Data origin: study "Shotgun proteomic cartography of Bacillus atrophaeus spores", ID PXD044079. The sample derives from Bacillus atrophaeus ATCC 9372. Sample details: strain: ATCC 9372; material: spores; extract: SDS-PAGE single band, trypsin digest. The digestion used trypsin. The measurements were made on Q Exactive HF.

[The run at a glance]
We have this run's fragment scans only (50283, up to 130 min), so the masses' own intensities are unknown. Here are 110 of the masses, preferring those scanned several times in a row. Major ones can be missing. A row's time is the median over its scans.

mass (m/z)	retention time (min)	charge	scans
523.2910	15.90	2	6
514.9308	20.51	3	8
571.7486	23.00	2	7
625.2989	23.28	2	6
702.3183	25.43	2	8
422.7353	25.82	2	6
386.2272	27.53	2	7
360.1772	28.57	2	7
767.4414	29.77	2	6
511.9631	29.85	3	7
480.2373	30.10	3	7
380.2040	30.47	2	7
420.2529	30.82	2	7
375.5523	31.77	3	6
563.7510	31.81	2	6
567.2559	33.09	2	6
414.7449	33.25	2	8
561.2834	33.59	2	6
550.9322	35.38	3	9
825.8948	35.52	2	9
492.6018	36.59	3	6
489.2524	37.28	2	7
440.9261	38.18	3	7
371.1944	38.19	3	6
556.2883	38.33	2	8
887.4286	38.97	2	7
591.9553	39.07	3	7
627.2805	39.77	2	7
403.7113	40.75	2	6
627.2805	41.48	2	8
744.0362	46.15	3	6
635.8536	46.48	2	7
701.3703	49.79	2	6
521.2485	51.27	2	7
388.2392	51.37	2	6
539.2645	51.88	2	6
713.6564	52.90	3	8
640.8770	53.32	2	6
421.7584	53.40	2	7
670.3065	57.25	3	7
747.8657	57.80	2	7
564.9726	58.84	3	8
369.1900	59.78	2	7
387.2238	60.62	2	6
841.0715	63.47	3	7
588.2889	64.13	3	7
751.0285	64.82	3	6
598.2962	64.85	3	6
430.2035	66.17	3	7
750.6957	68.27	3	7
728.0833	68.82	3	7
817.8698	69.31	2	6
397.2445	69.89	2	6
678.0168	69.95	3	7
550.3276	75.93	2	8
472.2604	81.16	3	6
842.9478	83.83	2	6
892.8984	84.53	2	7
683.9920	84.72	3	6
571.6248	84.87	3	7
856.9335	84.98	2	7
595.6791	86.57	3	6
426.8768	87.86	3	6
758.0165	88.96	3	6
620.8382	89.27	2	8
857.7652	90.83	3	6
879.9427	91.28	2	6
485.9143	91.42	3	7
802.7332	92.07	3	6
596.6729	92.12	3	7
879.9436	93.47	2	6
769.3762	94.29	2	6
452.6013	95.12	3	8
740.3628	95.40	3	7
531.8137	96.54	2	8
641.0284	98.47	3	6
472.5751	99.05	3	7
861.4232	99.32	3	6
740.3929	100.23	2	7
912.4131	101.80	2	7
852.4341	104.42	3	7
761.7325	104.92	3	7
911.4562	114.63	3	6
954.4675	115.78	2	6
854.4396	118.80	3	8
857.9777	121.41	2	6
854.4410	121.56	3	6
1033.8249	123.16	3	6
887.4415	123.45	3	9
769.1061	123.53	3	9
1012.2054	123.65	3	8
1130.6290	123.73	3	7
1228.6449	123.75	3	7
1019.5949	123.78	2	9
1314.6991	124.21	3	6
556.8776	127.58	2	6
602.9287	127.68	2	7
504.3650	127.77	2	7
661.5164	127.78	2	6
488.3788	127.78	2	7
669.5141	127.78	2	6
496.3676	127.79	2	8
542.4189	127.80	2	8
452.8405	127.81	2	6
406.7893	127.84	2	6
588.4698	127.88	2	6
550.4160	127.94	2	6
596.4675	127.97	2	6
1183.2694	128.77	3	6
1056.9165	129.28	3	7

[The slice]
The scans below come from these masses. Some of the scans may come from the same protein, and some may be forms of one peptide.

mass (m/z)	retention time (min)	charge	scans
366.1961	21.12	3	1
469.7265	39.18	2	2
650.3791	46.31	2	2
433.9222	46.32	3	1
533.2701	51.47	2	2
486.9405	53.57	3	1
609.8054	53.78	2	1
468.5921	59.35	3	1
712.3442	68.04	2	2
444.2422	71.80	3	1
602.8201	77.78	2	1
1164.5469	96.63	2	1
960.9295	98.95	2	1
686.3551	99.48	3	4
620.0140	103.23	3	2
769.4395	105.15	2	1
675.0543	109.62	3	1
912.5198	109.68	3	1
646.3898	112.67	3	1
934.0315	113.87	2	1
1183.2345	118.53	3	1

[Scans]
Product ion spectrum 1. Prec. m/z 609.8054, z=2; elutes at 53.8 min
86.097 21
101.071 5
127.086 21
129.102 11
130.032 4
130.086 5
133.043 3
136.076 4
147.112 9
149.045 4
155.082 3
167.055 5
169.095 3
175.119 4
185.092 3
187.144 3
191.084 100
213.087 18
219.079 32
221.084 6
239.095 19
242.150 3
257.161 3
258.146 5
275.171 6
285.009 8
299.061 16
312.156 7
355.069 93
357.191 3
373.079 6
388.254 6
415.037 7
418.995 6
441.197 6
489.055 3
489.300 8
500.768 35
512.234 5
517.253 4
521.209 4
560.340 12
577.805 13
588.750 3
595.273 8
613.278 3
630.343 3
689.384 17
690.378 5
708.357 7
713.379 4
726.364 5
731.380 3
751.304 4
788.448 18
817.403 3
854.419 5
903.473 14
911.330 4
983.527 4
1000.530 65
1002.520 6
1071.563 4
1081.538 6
What it could be:
1) M[Oxidation]APDVEATLQK | confident
Source protein: Bifunctional cytochrome P450/NADPH--P450 reductase (BATR1942_01195, A0ABN3Z921)
Fragment matches: y1+ = 147.112, y2+ = 275.171, y3+ = 388.254, y4+ = 489.300, y5+ = 560.340, y6+ = 689.384, y7+ = 788.448, y8+ = 903.473, y9+ = 1000.530, y9++ = 500.768, y10+ = 1071.563, b2+ = 219.079, y1-H2O+ = 129.102, y1-NH3+ = 130.086, y2-H2O+ = 257.161, y2-NH3+ = 258.146, b2-CH4SO+ = 155.082, b6-CH4SO+ = 595.273, a2+ = 191.084, precursor-CH4SO++ = 577.805, AP internal = 169.095, PD-CO internal = 185.092, PD internal = 213.087, LQ internal = 242.150, PDV internal = 312.156, PDVE internal = 441.197, PDVEA internal = 512.234, PDVEAT internal = 613.278, immonium L/I = 86.097, immonium Q = 101.071

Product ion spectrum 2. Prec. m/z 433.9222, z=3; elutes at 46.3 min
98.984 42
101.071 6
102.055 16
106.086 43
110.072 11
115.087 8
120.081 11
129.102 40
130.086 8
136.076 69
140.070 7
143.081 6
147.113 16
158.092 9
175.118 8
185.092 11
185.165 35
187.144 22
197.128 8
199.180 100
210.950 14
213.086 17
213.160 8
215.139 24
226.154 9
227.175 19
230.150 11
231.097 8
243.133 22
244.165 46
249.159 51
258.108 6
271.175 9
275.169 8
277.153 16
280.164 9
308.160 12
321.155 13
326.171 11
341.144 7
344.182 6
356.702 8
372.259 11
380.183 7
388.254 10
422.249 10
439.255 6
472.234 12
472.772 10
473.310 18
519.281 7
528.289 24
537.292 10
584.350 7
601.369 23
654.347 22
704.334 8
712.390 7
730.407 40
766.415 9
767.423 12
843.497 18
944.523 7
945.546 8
What it could be:
1) LIETLEQTKPK | confident
Source protein: YkzE (BATR1942_04505, A0ABM5LVG6)
Fragment matches: y1+ = 147.113, y2+ = 244.165, y3+ = 372.259, y4+ = 473.310, y5+ = 601.369, y6+ = 730.407, y7+ = 843.497, y7++ = 422.249, y8++ = 472.772, y9++ = 537.292, b2+ = 227.175, y1-H2O+ = 129.102, y1-NH3+ = 130.086, y2-H2O+ = 226.154, y6-H2O+ = 712.390, y6-H2O++ = 356.702, y9-H2O++ = 528.289, b4-H2O+ = 439.255, a2+ = 199.180, IET-H2O internal = 326.171, IET internal = 344.182, immonium Q = 101.071, immonium E = 102.055

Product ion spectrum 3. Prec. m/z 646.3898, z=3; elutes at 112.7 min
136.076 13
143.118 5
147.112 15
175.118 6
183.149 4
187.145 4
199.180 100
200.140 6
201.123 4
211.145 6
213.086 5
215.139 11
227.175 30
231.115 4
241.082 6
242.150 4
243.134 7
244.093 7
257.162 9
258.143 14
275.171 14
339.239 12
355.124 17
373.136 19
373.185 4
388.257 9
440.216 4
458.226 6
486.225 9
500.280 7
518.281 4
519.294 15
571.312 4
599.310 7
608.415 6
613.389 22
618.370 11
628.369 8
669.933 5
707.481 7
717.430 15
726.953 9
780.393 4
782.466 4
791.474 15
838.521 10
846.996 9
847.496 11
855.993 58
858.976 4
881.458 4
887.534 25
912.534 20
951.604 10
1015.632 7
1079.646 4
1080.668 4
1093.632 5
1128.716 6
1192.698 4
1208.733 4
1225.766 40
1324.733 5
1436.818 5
What it could be:
1) LLEENLPLKGIVVMLQK | confident
Source protein: Ribosomal RNA small subunit methyltransferase A (ksgA, A0ABM5M3K5)
Fragment matches: y1+ = 147.112, y2+ = 275.171, y3+ = 388.257, y4+ = 519.294, y5+ = 618.370, y6+ = 717.430, y8+ = 887.534, y9+ = 1015.632, y10+ = 1128.716, y11+ = 1225.766, y11++ = 613.389, y12++ = 669.933, y13++ = 726.953, y14++ = 791.474, y15++ = 855.993, y16++ = 912.534, b2+ = 227.175, y2-H2O+ = 257.162, y2-NH3+ = 258.143, y11-NH3+ = 1208.733, y14-H2O++ = 782.466, y15-H2O++ = 846.996, a2+ = 199.180, LP-CO internal = 183.149, LP internal = 211.145, LE-CO internal = 215.139, VM internal = 231.115, LQ internal = 242.150, LE internal = 243.134, EN internal = 244.093, PLK internal = 339.239, EEN-H2O internal = 355.124, EEN internal = 373.136, PLKGIV internal = 608.415, y15-H2O++ isotope = 847.496

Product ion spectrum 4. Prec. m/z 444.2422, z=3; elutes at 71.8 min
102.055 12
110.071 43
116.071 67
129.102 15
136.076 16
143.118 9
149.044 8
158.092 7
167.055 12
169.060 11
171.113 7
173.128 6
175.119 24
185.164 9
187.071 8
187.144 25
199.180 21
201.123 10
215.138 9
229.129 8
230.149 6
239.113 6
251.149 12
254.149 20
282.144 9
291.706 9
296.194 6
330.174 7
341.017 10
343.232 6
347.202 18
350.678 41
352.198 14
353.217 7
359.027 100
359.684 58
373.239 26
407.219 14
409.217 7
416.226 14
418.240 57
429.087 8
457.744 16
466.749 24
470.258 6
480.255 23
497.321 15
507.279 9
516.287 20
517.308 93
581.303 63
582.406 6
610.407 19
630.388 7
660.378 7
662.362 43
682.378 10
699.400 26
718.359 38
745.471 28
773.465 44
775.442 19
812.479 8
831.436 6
What it could be:
1) EGIVTLHTAFSR | confident
Source protein: Bifunctional cytochrome P450/NADPH--P450 reductase (BATR1942_01195, A0ABN3Z921)
Fragment matches: y1+ = 175.119, y3+ = 409.217, y4+ = 480.255, y5+ = 581.303, y6+ = 718.359, y6++ = 359.684, y7+ = 831.436, y7++ = 416.226, y8++ = 466.749, y9++ = 516.287, b2+ = 187.071, y1-NH3+ = 158.092, y6-H2O++ = 350.678, y7-H2O++ = 407.219, y8-H2O++ = 457.744, y9-H2O++ = 507.279, b2-H2O+ = 169.060, b3-H2O+ = 282.144, a1+ = 102.055, TLH internal = 352.198, immonium H = 110.071
Probably co-isolated: TKLLNEIVATAR, 3+, precursor 443.60. Ions: b2+ = 230.149, b3+ = 343.232, y3+ = 347.202, y4+ = 418.240, y5+ = 517.308, y6+ = 630.388, b6+ = 699.400, b7+ = 812.479

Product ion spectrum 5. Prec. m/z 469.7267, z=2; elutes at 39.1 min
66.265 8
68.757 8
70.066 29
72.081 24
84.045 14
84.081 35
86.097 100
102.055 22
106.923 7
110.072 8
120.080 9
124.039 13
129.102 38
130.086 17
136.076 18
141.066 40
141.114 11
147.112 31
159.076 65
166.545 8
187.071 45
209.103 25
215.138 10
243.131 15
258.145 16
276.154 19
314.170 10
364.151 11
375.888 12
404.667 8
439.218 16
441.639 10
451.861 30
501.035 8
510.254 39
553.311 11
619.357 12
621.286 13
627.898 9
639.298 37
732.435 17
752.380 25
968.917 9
What it could be:
1) GELEAYEK | confident
Source protein: Bifunctional cytochrome P450/NADPH--P450 reductase (BATR1942_01195, A0ABN3Z921)
Fragment matches: y1+ = 147.112, y2+ = 276.154, y3+ = 439.218, y4+ = 510.254, y5+ = 639.298, y6+ = 752.380, b2+ = 187.071, y1-H2O+ = 129.102, y1-NH3+ = 130.086, y2-H2O+ = 258.145, y5-H2O+ = 621.286, a2+ = 159.076, EL-CO internal = 215.138, EL internal = 243.131, LEA internal = 314.170, EAY internal = 364.151, immonium E-H2O = 84.045, immonium K-NH3 = 84.081, immonium L/I = 86.097, immonium E = 102.055, immonium Y = 136.076

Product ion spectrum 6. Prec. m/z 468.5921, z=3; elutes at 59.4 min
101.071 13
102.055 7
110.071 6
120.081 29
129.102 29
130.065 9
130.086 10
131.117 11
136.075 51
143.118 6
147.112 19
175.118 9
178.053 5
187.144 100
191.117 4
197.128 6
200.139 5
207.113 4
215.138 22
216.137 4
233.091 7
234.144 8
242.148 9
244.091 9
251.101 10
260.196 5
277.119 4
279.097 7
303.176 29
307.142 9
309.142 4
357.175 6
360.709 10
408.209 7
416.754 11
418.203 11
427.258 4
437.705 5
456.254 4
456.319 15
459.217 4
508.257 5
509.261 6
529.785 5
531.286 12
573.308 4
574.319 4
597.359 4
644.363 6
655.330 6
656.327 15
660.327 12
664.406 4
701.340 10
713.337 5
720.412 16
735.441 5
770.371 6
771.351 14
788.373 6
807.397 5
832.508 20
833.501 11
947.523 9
What it could be:
1) AKQVVAFEIDQR | confident
Source protein: Ribosomal RNA small subunit methyltransferase A (ksgA, A0ABM5M3K5)
Fragment matches: y1+ = 175.118, y2+ = 303.176, y3+ = 418.203, y4+ = 531.286, y5+ = 660.327, y6+ = 807.397, b2+ = 200.139, y9-H2O++ = 529.785, immonium Q = 101.071, immonium E = 102.055, immonium F = 120.081

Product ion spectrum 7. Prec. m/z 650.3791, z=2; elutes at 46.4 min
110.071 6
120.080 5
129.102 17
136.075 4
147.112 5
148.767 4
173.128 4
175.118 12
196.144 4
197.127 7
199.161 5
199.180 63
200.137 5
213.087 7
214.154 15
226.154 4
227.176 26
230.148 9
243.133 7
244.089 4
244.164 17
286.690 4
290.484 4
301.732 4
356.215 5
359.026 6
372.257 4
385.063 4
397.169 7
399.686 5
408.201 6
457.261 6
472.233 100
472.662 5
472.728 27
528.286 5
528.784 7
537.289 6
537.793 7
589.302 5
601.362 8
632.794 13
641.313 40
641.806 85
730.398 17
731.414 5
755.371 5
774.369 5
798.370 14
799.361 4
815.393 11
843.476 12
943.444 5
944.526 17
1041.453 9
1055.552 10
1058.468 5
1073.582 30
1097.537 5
The same neutral mass as scan 2, at another charge and at about the same time. The peaks in common include scan 2's b2+, y1+, y2+, y3+, y5+, y6+ and y9++.
What it could be:
1) LIETLEQTKPK | confident
Source protein: YkzE (BATR1942_04505, A0ABM5LVG6)
Fragment matches: y1+ = 147.112, y2+ = 244.164, y3+ = 372.257, y5+ = 601.362, y6+ = 730.398, y7+ = 843.476, y8+ = 944.526, y9+ = 1073.582, y9++ = 537.289, b2+ = 227.176, b3+ = 356.215, b4+ = 457.261, y1-H2O+ = 129.102, y2-H2O+ = 226.154, y9-H2O+ = 1055.552, y9-H2O++ = 528.286, y9-NH3++ = 528.784, a2+ = 199.180, TLEQ internal = 472.233, y9++ isotope = 537.793

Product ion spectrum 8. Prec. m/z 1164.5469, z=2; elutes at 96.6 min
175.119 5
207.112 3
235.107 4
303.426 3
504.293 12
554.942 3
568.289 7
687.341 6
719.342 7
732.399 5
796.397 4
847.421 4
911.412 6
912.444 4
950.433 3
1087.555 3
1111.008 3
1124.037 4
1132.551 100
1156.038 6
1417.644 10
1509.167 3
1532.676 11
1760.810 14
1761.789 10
What it could be:
1) GVASNYLADRTPGDDIDM[Oxidation]FVR | fairly confident
Source protein: Bifunctional cytochrome P450/NADPH--P450 reductase (BATR1942_01195, A0ABN3Z921)
Fragment matches: y1+ = 175.119, y4+ = 568.289, y6+ = 796.397, y7+ = 911.412, y12++ = 719.342, y16++ = 950.433, b14+ = 1417.644, b15+ = 1532.676, b17+ = 1760.810, y4-CH4SO+ = 504.293, y6-CH4SO+ = 732.399, y7-CH4SO+ = 847.421, b7-H2O+ = 687.341, precursor-CH4SO++ = 1132.551, precursor-NH3++ = 1156.038

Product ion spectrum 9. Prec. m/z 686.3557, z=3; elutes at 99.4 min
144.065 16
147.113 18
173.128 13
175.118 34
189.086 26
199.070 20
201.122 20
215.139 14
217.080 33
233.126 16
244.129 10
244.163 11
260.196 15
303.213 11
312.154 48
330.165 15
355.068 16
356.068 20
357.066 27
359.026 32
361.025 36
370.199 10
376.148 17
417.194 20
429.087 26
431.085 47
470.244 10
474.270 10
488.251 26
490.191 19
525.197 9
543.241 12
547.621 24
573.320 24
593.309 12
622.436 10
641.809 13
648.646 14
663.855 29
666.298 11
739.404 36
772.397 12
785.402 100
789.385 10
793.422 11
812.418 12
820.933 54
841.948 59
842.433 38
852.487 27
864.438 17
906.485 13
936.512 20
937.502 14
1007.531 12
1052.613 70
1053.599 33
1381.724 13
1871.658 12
What it could be:
1) DTLSPYDNVTVIHQDVLK | confident
Source protein: Ribosomal RNA small subunit methyltransferase A (ksgA, A0ABM5M3K5)
Fragment matches: y1+ = 147.113, y2+ = 260.196, y6+ = 739.404, y6++ = 370.199, y7+ = 852.487, y9+ = 1052.613, y13++ = 772.397, y14++ = 820.933, y15++ = 864.438, b2+ = 217.080, b3+ = 330.165, b4+ = 417.194, y14-NH3++ = 812.418, b2-H2O+ = 199.070, b3-H2O+ = 312.154, a2+ = 189.086, PYD internal = 376.148, PYDN internal = 490.191

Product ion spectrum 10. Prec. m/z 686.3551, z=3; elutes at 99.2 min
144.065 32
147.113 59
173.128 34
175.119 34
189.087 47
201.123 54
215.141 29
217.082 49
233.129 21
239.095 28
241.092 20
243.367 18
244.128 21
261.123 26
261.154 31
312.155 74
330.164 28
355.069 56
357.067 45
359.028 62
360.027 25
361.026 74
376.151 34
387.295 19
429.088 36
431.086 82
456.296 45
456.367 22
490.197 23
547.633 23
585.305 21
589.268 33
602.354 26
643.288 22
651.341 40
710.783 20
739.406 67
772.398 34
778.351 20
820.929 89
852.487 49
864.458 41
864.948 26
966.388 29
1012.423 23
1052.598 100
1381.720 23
The same precursor as scan 9 and at about the same time. The peaks in common include that scan's b2+, b3+, y1+, y6+, y7+, y9+, y13++ and y14++.
What it could be:
1) DTLSPYDNVTVIHQDVLK | confident
Source protein: Ribosomal RNA small subunit methyltransferase A (ksgA, A0ABM5M3K5)
Fragment matches: y1+ = 147.113, y5+ = 602.354, y6+ = 739.406, y7+ = 852.487, y9+ = 1052.598, y13++ = 772.398, y14++ = 820.929, y15++ = 864.458, b2+ = 217.082, b3+ = 330.164, b3-H2O+ = 312.155, a2+ = 189.087, PYD internal = 376.151

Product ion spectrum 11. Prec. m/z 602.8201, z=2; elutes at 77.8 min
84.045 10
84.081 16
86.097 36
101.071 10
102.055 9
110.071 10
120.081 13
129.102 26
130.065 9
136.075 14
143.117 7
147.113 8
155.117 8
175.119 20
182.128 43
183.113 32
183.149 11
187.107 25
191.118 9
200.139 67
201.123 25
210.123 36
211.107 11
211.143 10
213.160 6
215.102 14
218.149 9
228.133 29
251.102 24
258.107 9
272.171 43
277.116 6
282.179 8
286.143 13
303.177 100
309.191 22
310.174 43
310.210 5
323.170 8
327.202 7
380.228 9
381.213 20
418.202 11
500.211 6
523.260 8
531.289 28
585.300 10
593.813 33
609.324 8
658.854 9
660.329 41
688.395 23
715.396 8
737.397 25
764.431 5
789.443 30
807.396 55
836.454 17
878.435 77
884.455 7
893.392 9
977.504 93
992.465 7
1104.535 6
Relative to scan 6, this peptide measures about 199.13 Da lighter. The peaks in common include scan 6's y1+, y2+, y3+, y4+, y5+ and y6+.
What it could be:
1) QVVAFEIDQR | confident
Source protein: Ribosomal RNA small subunit methyltransferase A (ksgA, A0ABM5M3K5)
Fragment matches: y1+ = 175.119, y2+ = 303.177, y3+ = 418.202, y4+ = 531.289, y5+ = 660.329, y6+ = 807.396, y7+ = 878.435, y8+ = 977.504, b2+ = 228.133, b3+ = 327.202, b2-H2O+ = 210.123, b2-NH3+ = 211.107, b3-H2O+ = 309.191, b3-NH3+ = 310.174, b4-H2O+ = 380.228, b4-NH3+ = 381.213, b8-H2O+ = 884.455, a1+ = 101.071, a2+ = 200.139, precursor-H2O++ = 593.813, FE internal = 277.116, immonium E-H2O = 84.045, immonium L/I = 86.097, immonium E = 102.055, immonium F = 120.081

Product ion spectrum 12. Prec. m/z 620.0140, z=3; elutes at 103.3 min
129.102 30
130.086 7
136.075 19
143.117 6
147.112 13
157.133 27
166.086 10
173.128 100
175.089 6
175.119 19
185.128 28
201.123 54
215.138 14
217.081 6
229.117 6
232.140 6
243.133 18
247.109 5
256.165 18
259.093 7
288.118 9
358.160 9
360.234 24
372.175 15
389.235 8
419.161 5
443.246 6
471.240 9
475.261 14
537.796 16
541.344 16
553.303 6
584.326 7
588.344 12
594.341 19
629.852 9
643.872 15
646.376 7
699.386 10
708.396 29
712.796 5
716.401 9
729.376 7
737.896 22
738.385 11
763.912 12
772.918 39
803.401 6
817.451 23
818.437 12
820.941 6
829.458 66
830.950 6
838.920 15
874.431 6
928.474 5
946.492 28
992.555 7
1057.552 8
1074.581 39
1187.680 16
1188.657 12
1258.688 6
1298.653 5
What it could be:
1) SIIEEVLKETQIDGKR | confident
Source protein: Ribosomal RNA small subunit methyltransferase A (ksgA, A0ABM5M3K5)
Fragment matches: y1+ = 175.119, y3+ = 360.234, y4+ = 475.261, y5+ = 588.344, y6+ = 716.401, y7+ = 817.451, y8+ = 946.492, y9+ = 1074.581, y9++ = 537.796, y10+ = 1187.680, y10++ = 594.341, y11++ = 643.872, y12++ = 708.396, y13++ = 772.918, y14++ = 829.458, y14+++ = 553.303, b2+ = 201.123, b4+ = 443.246, y8-H2O+ = 928.474, y9-NH3+ = 1057.552, y13-H2O++ = 763.912, y14-NH3++ = 820.941, a2+ = 173.128, IE-CO internal = 215.138, EV internal = 229.117, IE internal = 243.133, EE internal = 259.093, EEV internal = 358.160, IEE internal = 372.175, IEEV internal = 471.240
Probably co-isolated: LAAMTDALNNSIKELEK, 3+, precursor 620.99. Ions: y1+ = 147.112, b2+ = 185.128, b3+ = 256.165, y3+ = 389.235, y5+ = 646.376, y11+ = 1258.688

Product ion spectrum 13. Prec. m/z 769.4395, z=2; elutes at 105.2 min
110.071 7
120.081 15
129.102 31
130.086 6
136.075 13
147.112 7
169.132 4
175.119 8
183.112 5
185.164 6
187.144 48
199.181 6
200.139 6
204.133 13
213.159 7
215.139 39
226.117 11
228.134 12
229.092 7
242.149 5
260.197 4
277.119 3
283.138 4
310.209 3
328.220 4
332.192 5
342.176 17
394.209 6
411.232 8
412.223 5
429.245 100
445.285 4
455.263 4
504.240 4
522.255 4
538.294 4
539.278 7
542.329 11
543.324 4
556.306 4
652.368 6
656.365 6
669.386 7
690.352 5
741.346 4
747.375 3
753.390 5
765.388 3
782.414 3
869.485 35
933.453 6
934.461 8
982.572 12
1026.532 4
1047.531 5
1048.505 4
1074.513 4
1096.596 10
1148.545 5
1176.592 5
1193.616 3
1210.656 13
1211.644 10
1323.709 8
What it could be:
1) TLLNNLVNNLPQGK | confident
Source protein: Ribosomal RNA small subunit methyltransferase A (ksgA, A0ABM5M3K5)
Fragment matches: y1+ = 147.112, y2+ = 204.133, y3+ = 332.192, y4+ = 429.245, y5+ = 542.329, y6+ = 656.365, y8+ = 869.485, y9+ = 982.572, y10+ = 1096.596, y11+ = 1210.656, b2+ = 215.139, b3+ = 328.220, b5+ = 556.306, b6+ = 669.386, y1-H2O+ = 129.102, y1-NH3+ = 130.086, y4-H2O+ = 411.232, y4-NH3+ = 412.223, y7-NH3+ = 753.390, y11-NH3+ = 1193.616, b3-H2O+ = 310.209, b5-H2O+ = 538.294, b5-NH3+ = 539.278, b6-NH3+ = 652.368, a2+ = 187.144, LV-CO internal = 185.164, LN-CO internal = 200.139, LV internal = 213.159, PQ internal = 226.117, LN internal = 228.134, NN internal = 229.092, PQG internal = 283.138, LNN internal = 342.176, LLNN internal = 455.263

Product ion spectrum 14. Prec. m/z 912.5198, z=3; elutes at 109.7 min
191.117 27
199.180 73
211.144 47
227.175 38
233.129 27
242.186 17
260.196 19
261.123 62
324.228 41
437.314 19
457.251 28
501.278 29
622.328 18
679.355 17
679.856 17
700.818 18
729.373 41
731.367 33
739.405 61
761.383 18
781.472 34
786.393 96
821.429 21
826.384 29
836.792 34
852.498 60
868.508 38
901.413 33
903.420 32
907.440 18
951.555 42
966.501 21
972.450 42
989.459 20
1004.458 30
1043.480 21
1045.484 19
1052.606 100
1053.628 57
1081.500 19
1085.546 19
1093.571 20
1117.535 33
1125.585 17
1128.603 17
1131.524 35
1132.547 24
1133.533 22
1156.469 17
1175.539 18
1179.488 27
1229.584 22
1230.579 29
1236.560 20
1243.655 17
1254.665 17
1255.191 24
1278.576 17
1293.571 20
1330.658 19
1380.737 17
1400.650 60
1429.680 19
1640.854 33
What it could be:
1) LLPILKDTLSPYDNVTVIHQDVLK isolated at M+1 | fairly confident
Source protein: Ribosomal RNA small subunit methyltransferase A (ksgA, A0ABM5M3K5)
Fragment matches: y2+ = 260.196, y6+ = 739.405, y7+ = 852.498, y8+ = 951.555, y9+ = 1052.606, y12+ = 1380.737, y14+ = 1640.854, y22++ = 1254.665, y22+++ = 836.792, b2+ = 227.175, b3+ = 324.228, b4+ = 437.314, y2-H2O+ = 242.186, a2+ = 199.180

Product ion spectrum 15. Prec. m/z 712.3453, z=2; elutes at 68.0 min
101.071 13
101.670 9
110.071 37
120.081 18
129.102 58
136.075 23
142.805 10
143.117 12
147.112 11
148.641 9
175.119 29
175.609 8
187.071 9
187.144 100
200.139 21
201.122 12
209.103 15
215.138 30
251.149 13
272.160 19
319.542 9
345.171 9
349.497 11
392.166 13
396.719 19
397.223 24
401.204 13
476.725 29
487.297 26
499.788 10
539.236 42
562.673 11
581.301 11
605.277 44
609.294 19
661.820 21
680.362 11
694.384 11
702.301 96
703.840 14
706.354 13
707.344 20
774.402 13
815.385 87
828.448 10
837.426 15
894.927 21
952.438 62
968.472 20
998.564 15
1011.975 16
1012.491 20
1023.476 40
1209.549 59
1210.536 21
What it could be:
1) TLGEAHLYFGC[Carbamidomethyl]R | confident
Source protein: Bifunctional cytochrome P450/NADPH--P450 reductase (BATR1942_01195, A0ABN3Z921)
Fragment matches: y1+ = 175.119, y3+ = 392.166, y4+ = 539.236, y5+ = 702.301, y6+ = 815.385, y7+ = 952.438, y7++ = 476.725, y8+ = 1023.476, y10+ = 1209.549, y10++ = 605.277, y11++ = 661.820, b2+ = 215.138, b3+ = 272.160, b4+ = 401.204, b6+ = 609.294, a2+ = 187.144, a6+ = 581.301, precursor-NH3++ = 703.840, GE internal = 187.071, AH internal = 209.103, HL internal = 251.149, immonium H = 110.071, immonium F = 120.081, immonium Y = 136.075

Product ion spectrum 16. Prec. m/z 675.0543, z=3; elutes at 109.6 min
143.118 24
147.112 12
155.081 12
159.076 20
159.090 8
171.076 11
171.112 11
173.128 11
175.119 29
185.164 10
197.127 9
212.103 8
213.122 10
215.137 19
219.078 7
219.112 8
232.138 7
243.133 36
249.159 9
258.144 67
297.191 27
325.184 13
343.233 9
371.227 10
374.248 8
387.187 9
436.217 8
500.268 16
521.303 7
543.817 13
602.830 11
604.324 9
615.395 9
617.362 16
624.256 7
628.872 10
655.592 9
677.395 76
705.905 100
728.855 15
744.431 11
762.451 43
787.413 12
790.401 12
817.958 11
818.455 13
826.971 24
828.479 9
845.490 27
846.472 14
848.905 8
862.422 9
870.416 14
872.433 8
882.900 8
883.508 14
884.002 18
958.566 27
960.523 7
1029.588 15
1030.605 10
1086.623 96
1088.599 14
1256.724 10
What it could be:
1) TGVIEIGPGIGALTEQLAKR | confident
Source protein: Ribosomal RNA small subunit methyltransferase A (ksgA, A0ABM5M3K5)
Fragment matches: y1+ = 175.119, y3+ = 374.248, y5+ = 615.395, y6+ = 744.431, y7+ = 845.490, y8+ = 958.566, y9+ = 1029.588, y10+ = 1086.623, y10++ = 543.817, y12+ = 1256.724, y12++ = 628.872, y13++ = 677.395, y14++ = 705.905, y15++ = 762.451, y16++ = 826.971, y17++ = 883.508, b2+ = 159.076, b3+ = 258.144, b4+ = 371.227, b5+ = 500.268, y16-H2O++ = 817.958, y16-NH3++ = 818.455, a4+ = 343.233, IG-CO internal = 143.118, GP internal = 155.081, IG internal = 171.112, LT-H2O internal = 197.127, GPG internal = 212.103, LT internal = 215.137, IE internal = 243.133, IGPG internal = 325.184, y17++ isotope = 884.002

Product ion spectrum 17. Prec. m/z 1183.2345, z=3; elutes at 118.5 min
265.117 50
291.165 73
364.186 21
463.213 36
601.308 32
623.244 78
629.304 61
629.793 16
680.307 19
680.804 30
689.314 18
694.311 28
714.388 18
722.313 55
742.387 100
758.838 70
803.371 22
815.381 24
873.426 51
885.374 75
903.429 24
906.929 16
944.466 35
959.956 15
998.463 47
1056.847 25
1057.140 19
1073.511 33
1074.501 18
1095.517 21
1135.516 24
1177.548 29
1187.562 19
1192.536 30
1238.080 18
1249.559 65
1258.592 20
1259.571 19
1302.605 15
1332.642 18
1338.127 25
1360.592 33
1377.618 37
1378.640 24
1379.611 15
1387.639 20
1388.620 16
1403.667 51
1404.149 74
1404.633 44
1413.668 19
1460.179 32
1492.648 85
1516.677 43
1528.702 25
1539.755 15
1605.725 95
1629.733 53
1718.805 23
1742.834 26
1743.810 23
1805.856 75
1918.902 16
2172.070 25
What it could be:
1) TYVQHLMAENAEELISILDQGGHLYVC[Carbamidomethyl]GDGSK | confident
Source protein: Bifunctional cytochrome P450/NADPH--P450 reductase (BATR1942_01195, A0ABN3Z921)
Fragment matches: y3+ = 291.165, y5+ = 463.213, y6+ = 623.244, y7+ = 722.313, y8+ = 885.374, y9+ = 998.463, y10+ = 1135.516, y11+ = 1192.536, y12+ = 1249.559, y13+ = 1377.618, y13++ = 689.314, y14+ = 1492.648, y15+ = 1605.725, y15++ = 803.371, y16+ = 1718.805, y17+ = 1805.856, y17++ = 903.429, y18+ = 1918.902, y18++ = 959.956, y23++ = 1238.080, y24++ = 1302.605, y25++ = 1338.127, y26++ = 1403.667, y27++ = 1460.179, y28++ = 1528.702, b2+ = 265.117, b3+ = 364.186, b5+ = 629.304, b6+ = 742.387, b7+ = 873.426, b8+ = 944.466, b9+ = 1073.511, b10+ = 1187.562, b11+ = 1258.592, b11++ = 629.793, b12+ = 1387.639, b12++ = 694.311, b13+ = 1516.677, b13++ = 758.838, b14+ = 1629.733, b14++ = 815.381, b15+ = 1742.834, b25++ = 1413.668, y13-NH3+ = 1360.592, y13-H2O++ = 680.307, y13-NH3++ = 680.804, b16-NH3++ = 906.929, a5+ = 601.308, a6+ = 714.388, precursor-NH3+++ = 1177.548

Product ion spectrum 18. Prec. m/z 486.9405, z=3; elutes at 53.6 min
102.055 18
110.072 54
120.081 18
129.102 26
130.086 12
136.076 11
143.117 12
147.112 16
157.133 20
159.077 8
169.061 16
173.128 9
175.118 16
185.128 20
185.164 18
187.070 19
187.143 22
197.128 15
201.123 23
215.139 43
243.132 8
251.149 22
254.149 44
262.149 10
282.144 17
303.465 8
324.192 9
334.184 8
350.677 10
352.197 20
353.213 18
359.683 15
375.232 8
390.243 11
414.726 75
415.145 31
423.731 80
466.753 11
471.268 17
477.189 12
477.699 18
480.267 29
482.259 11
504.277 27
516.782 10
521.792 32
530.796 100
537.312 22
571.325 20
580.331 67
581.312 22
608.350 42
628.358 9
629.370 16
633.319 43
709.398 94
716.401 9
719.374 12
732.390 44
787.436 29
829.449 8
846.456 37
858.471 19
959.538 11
Relative to scan 4, the neutral mass is about 128.09 Da heavier. Recurring here: that scan's b2+. Shifted by that mass, divided by the ion's charge: scan 4's y3+ to 537.312 (y4+ here), y4+ to 608.350 (y5+ here), y5+ to 709.398 (y6+ here), y6+ to 846.456 (y7+ here), y6++ to 423.731 (y7++ here).
What it could be:
1) EGIVTLHTAFSRK | confident
Source protein: Bifunctional cytochrome P450/NADPH--P450 reductase (BATR1942_01195, A0ABN3Z921)
Fragment matches: y1+ = 147.112, y3+ = 390.243, y4+ = 537.312, y5+ = 608.350, y6+ = 709.398, y7+ = 846.456, y7++ = 423.731, y8+ = 959.538, y8++ = 480.267, y9++ = 530.796, y10++ = 580.331, b2+ = 187.070, y1-H2O+ = 129.102, y1-NH3+ = 130.086, y7-H2O++ = 414.726, y8-H2O++ = 471.268, y9-H2O++ = 521.792, y10-H2O++ = 571.325, y11-NH3++ = 628.358, b2-H2O+ = 169.061, b3-H2O+ = 282.144, b5-H2O+ = 482.259, b7-H2O+ = 732.390, a1+ = 102.055, a2+ = 159.077, VT-CO internal = 173.128, TL-CO internal = 187.143, TL-H2O internal = 197.128, VT internal = 201.123, TL internal = 215.139, LH internal = 251.149, TLH-H2O internal = 334.184, TLH internal = 352.197, immonium H = 110.072, immonium F = 120.081

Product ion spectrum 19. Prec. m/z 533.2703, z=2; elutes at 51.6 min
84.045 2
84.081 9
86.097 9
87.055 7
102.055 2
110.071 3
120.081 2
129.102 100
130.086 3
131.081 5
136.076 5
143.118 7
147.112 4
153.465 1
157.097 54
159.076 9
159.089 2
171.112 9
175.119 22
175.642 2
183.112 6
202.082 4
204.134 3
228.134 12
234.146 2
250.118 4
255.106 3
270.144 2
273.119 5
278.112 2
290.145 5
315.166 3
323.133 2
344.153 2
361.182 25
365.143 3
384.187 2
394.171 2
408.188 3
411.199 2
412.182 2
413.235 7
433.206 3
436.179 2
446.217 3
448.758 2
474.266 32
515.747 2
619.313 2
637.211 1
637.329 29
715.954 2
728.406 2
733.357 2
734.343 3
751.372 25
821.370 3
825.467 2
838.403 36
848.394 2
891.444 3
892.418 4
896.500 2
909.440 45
What it could be:
1) GVASNYLADR | confident
Source protein: Bifunctional cytochrome P450/NADPH--P450 reductase (BATR1942_01195, A0ABN3Z921)
Fragment matches: y1+ = 175.119, y2+ = 290.145, y3+ = 361.182, y4+ = 474.266, y5+ = 637.329, y6+ = 751.372, y7+ = 838.403, y8+ = 909.440, b2+ = 157.097, b3+ = 228.134, b4+ = 315.166, y2-NH3+ = 273.119, y3-NH3+ = 344.153, y5-H2O+ = 619.313, y6-H2O+ = 733.357, y6-NH3+ = 734.343, y7-NH3+ = 821.370, y8-NH3+ = 892.418, y8-H2O++ = 446.217, b5-H2O+ = 411.199, b5-NH3+ = 412.182, a2+ = 129.102, AS-CO internal = 131.081, VA-CO internal = 143.118, AS internal = 159.076, VA internal = 171.112, SN internal = 202.082, NY-CO internal = 250.118, NY internal = 278.112, SNY internal = 365.143, ASNY internal = 436.179, immonium L/I = 86.097, immonium N = 87.055, immonium Y = 136.076

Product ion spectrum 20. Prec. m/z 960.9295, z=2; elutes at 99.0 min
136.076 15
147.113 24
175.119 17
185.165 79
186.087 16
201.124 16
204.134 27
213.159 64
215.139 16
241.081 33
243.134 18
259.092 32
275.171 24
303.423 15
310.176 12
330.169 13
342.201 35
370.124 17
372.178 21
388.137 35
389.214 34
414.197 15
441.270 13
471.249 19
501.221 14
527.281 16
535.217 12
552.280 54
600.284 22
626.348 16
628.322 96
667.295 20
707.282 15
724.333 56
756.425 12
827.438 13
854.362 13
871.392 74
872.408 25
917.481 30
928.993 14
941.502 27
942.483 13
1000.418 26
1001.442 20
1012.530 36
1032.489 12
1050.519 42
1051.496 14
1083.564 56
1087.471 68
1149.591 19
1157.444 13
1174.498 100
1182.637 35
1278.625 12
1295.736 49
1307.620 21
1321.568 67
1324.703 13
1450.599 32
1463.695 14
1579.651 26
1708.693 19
What it could be:
1) VLEEEFSSEFGDYNAGK | confident
Source protein: YkzE (BATR1942_04505, A0ABM5LVG6)
Fragment matches: y1+ = 147.113, y2+ = 204.134, y3+ = 275.171, y4+ = 389.214, y5+ = 552.280, y6+ = 667.295, y7+ = 724.333, y8+ = 871.392, y9+ = 1000.418, y10+ = 1087.471, y11+ = 1174.498, y12+ = 1321.568, y13+ = 1450.599, y14+ = 1579.651, y15+ = 1708.693, b2+ = 213.159, b3+ = 342.201, b4+ = 471.249, b5+ = 600.284, y8-NH3+ = 854.362, a2+ = 185.165, LE-CO internal = 215.139, EE-H2O internal = 241.081, LE internal = 243.134, EE internal = 259.092, EEE-H2O internal = 370.124, LEE internal = 372.178, EEE internal = 388.137, LEEE internal = 501.221, immonium Y = 136.076
Probably co-isolated: ANLDLVLVAANAKPPVC[Carbamidomethyl]R, 2+, precursor 961.04. Ions: y1+ = 175.119, b2+ = 186.087, b4+ = 414.197, b5+ = 527.281, b6+ = 626.348, y5+ = 628.322, y8+ = 941.502, y9+ = 1012.530, y10+ = 1083.564, y11+ = 1182.637

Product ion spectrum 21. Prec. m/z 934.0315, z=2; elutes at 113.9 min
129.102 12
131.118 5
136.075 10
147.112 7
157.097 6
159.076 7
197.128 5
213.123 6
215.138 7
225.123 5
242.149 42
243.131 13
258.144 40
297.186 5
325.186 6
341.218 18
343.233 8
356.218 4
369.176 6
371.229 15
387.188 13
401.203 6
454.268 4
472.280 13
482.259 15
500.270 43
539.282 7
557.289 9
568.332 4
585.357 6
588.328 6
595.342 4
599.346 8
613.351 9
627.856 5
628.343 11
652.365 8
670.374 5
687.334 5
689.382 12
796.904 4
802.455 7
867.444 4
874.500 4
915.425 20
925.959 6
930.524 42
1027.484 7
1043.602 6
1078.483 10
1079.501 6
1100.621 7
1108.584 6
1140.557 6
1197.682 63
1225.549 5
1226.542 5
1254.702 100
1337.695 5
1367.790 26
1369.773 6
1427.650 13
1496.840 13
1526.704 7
Against scan 16, this peptide measures about 156.09 Da lighter. Recurring here: scan 16's b2+, b3+, b4+ and b5+. Shifted by that mass: scan 16's y6+ to 588.328 (y5+ here), y7+ to 689.382 (y6+ here), y8+ to 802.455 (y7+ here), y10+ to 930.524 (y9+ here), y12+ to 1100.621 (y11+ here).
What it could be:
1) TGVIEIGPGIGALTEQLAK | confident
Source protein: Ribosomal RNA small subunit methyltransferase A (ksgA, A0ABM5M3K5)
Fragment matches: y1+ = 147.112, y5+ = 588.328, y6+ = 689.382, y7+ = 802.455, y9+ = 930.524, y10+ = 1043.602, y11+ = 1100.621, y12+ = 1197.682, y12++ = 599.346, y13+ = 1254.702, y13++ = 627.856, y14+ = 1367.790, y15+ = 1496.840, b2+ = 159.076, b3+ = 258.144, b4+ = 371.229, b5+ = 500.270, b6+ = 613.351, b7+ = 670.374, y1-H2O+ = 129.102, y18-H2O++ = 874.500, b5-H2O+ = 482.259, b6-H2O+ = 595.342, b7-H2O+ = 652.365, a4+ = 343.233, a6+ = 585.357, GV internal = 157.097, LT-H2O internal = 197.128, LT internal = 215.138, QL internal = 242.149, IGPG internal = 325.186, IEI internal = 356.218

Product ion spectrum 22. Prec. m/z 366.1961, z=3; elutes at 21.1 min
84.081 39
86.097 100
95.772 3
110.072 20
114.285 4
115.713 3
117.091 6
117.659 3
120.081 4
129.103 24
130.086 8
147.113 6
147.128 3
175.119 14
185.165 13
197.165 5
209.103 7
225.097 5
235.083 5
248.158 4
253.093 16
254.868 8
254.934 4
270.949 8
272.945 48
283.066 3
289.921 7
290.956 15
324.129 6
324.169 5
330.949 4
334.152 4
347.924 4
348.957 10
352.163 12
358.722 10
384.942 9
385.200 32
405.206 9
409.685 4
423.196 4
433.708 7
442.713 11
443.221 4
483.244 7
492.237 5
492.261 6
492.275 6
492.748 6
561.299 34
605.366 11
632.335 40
What it could be:
1) IVDHAGVTER | confident
Source protein: Ribosomal RNA small subunit methyltransferase A (ksgA, A0ABM5M3K5)
Fragment matches: y1+ = 175.119, y3+ = 405.206, y5+ = 561.299, y6+ = 632.335, y7++ = 385.200, y8++ = 442.713, y8-H2O++ = 433.708, y9-H2O++ = 483.244, a2+ = 185.165, HA internal = 209.103, DH-CO internal = 225.097, DH internal = 253.093, DHA internal = 324.129, VDH internal = 352.163, VDHA internal = 423.196, immonium L/I = 86.097, immonium H = 110.072

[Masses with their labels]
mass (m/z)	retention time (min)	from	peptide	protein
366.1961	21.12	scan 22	IVDHAGVTER	ksgA
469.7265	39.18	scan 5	GELEAYEK	Bifunctional cytochrome P450/NADPH--P450 reductase (A0ABN3Z921)
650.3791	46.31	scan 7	LIETLEQTKPK	YkzE (A0ABM5LVG6)
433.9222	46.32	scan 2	LIETLEQTKPK	YkzE (A0ABM5LVG6)
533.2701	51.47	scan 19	GVASNYLADR	Bifunctional cytochrome P450/NADPH--P450 reductase (A0ABN3Z921)
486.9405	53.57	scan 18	EGIVTLHTAFSRK	Bifunctional cytochrome P450/NADPH--P450 reductase (A0ABN3Z921)
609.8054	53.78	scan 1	M[Oxidation]APDVEATLQK	Bifunctional cytochrome P450/NADPH--P450 reductase (A0ABN3Z921)
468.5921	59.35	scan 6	AKQVVAFEIDQR	ksgA
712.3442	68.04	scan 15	TLGEAHLYFGC[Carbamidomethyl]R	Bifunctional cytochrome P450/NADPH--P450 reductase (A0ABN3Z921)
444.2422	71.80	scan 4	EGIVTLHTAFSR	Bifunctional cytochrome P450/NADPH--P450 reductase (A0ABN3Z921)
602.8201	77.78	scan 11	QVVAFEIDQR	ksgA
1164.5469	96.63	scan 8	GVASNYLADRTPGDDIDM[Oxidation]FVR	Bifunctional cytochrome P450/NADPH--P450 reductase (A0ABN3Z921)
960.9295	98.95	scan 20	VLEEEFSSEFGDYNAGK	YkzE (A0ABM5LVG6)
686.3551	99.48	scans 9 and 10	DTLSPYDNVTVIHQDVLK	ksgA
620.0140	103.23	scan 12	SIIEEVLKETQIDGKR	ksgA
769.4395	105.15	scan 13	TLLNNLVNNLPQGK	ksgA
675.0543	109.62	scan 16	TGVIEIGPGIGALTEQLAKR	ksgA
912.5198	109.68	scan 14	LLPILKDTLSPYDNVTVIHQDVLK isolated at M+1	ksgA
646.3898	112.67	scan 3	LLEENLPLKGIVVMLQK	ksgA
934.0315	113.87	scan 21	TGVIEIGPGIGALTEQLAK	ksgA
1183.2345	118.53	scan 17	TYVQHLMAENAEELISILDQGGHLYVC[Carbamidomethyl]GDGSK	Bifunctional cytochrome P450/NADPH--P450 reductase (A0ABN3Z921)

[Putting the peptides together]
- Scans 1, 4, 5, 8, 15, 17, 18 and 19: 8 peptides of Bifunctional cytochrome P450/NADPH--P450 reductase (BATR1942_01195, A0ABN3Z921). These scans cover residues 875-895, 939-950, 959-979 and 985-1027 of its 1061 residues.
- Scans 2, 7 and 20: 2 peptides of YkzE (BATR1942_04505, A0ABM5LVG6). These scans cover residues 21-48 of its 55 residues.
- Scans 3, 6, 9, 10, 11, 12, 13, 14, 16, 21 and 22: 10 peptides of Ribosomal RNA small subunit methyltransferase A (ksgA, A0ABM5M3K5). These scans cover residues 40-105, 140-156, 238-251 and 255-270 of its 292 residues.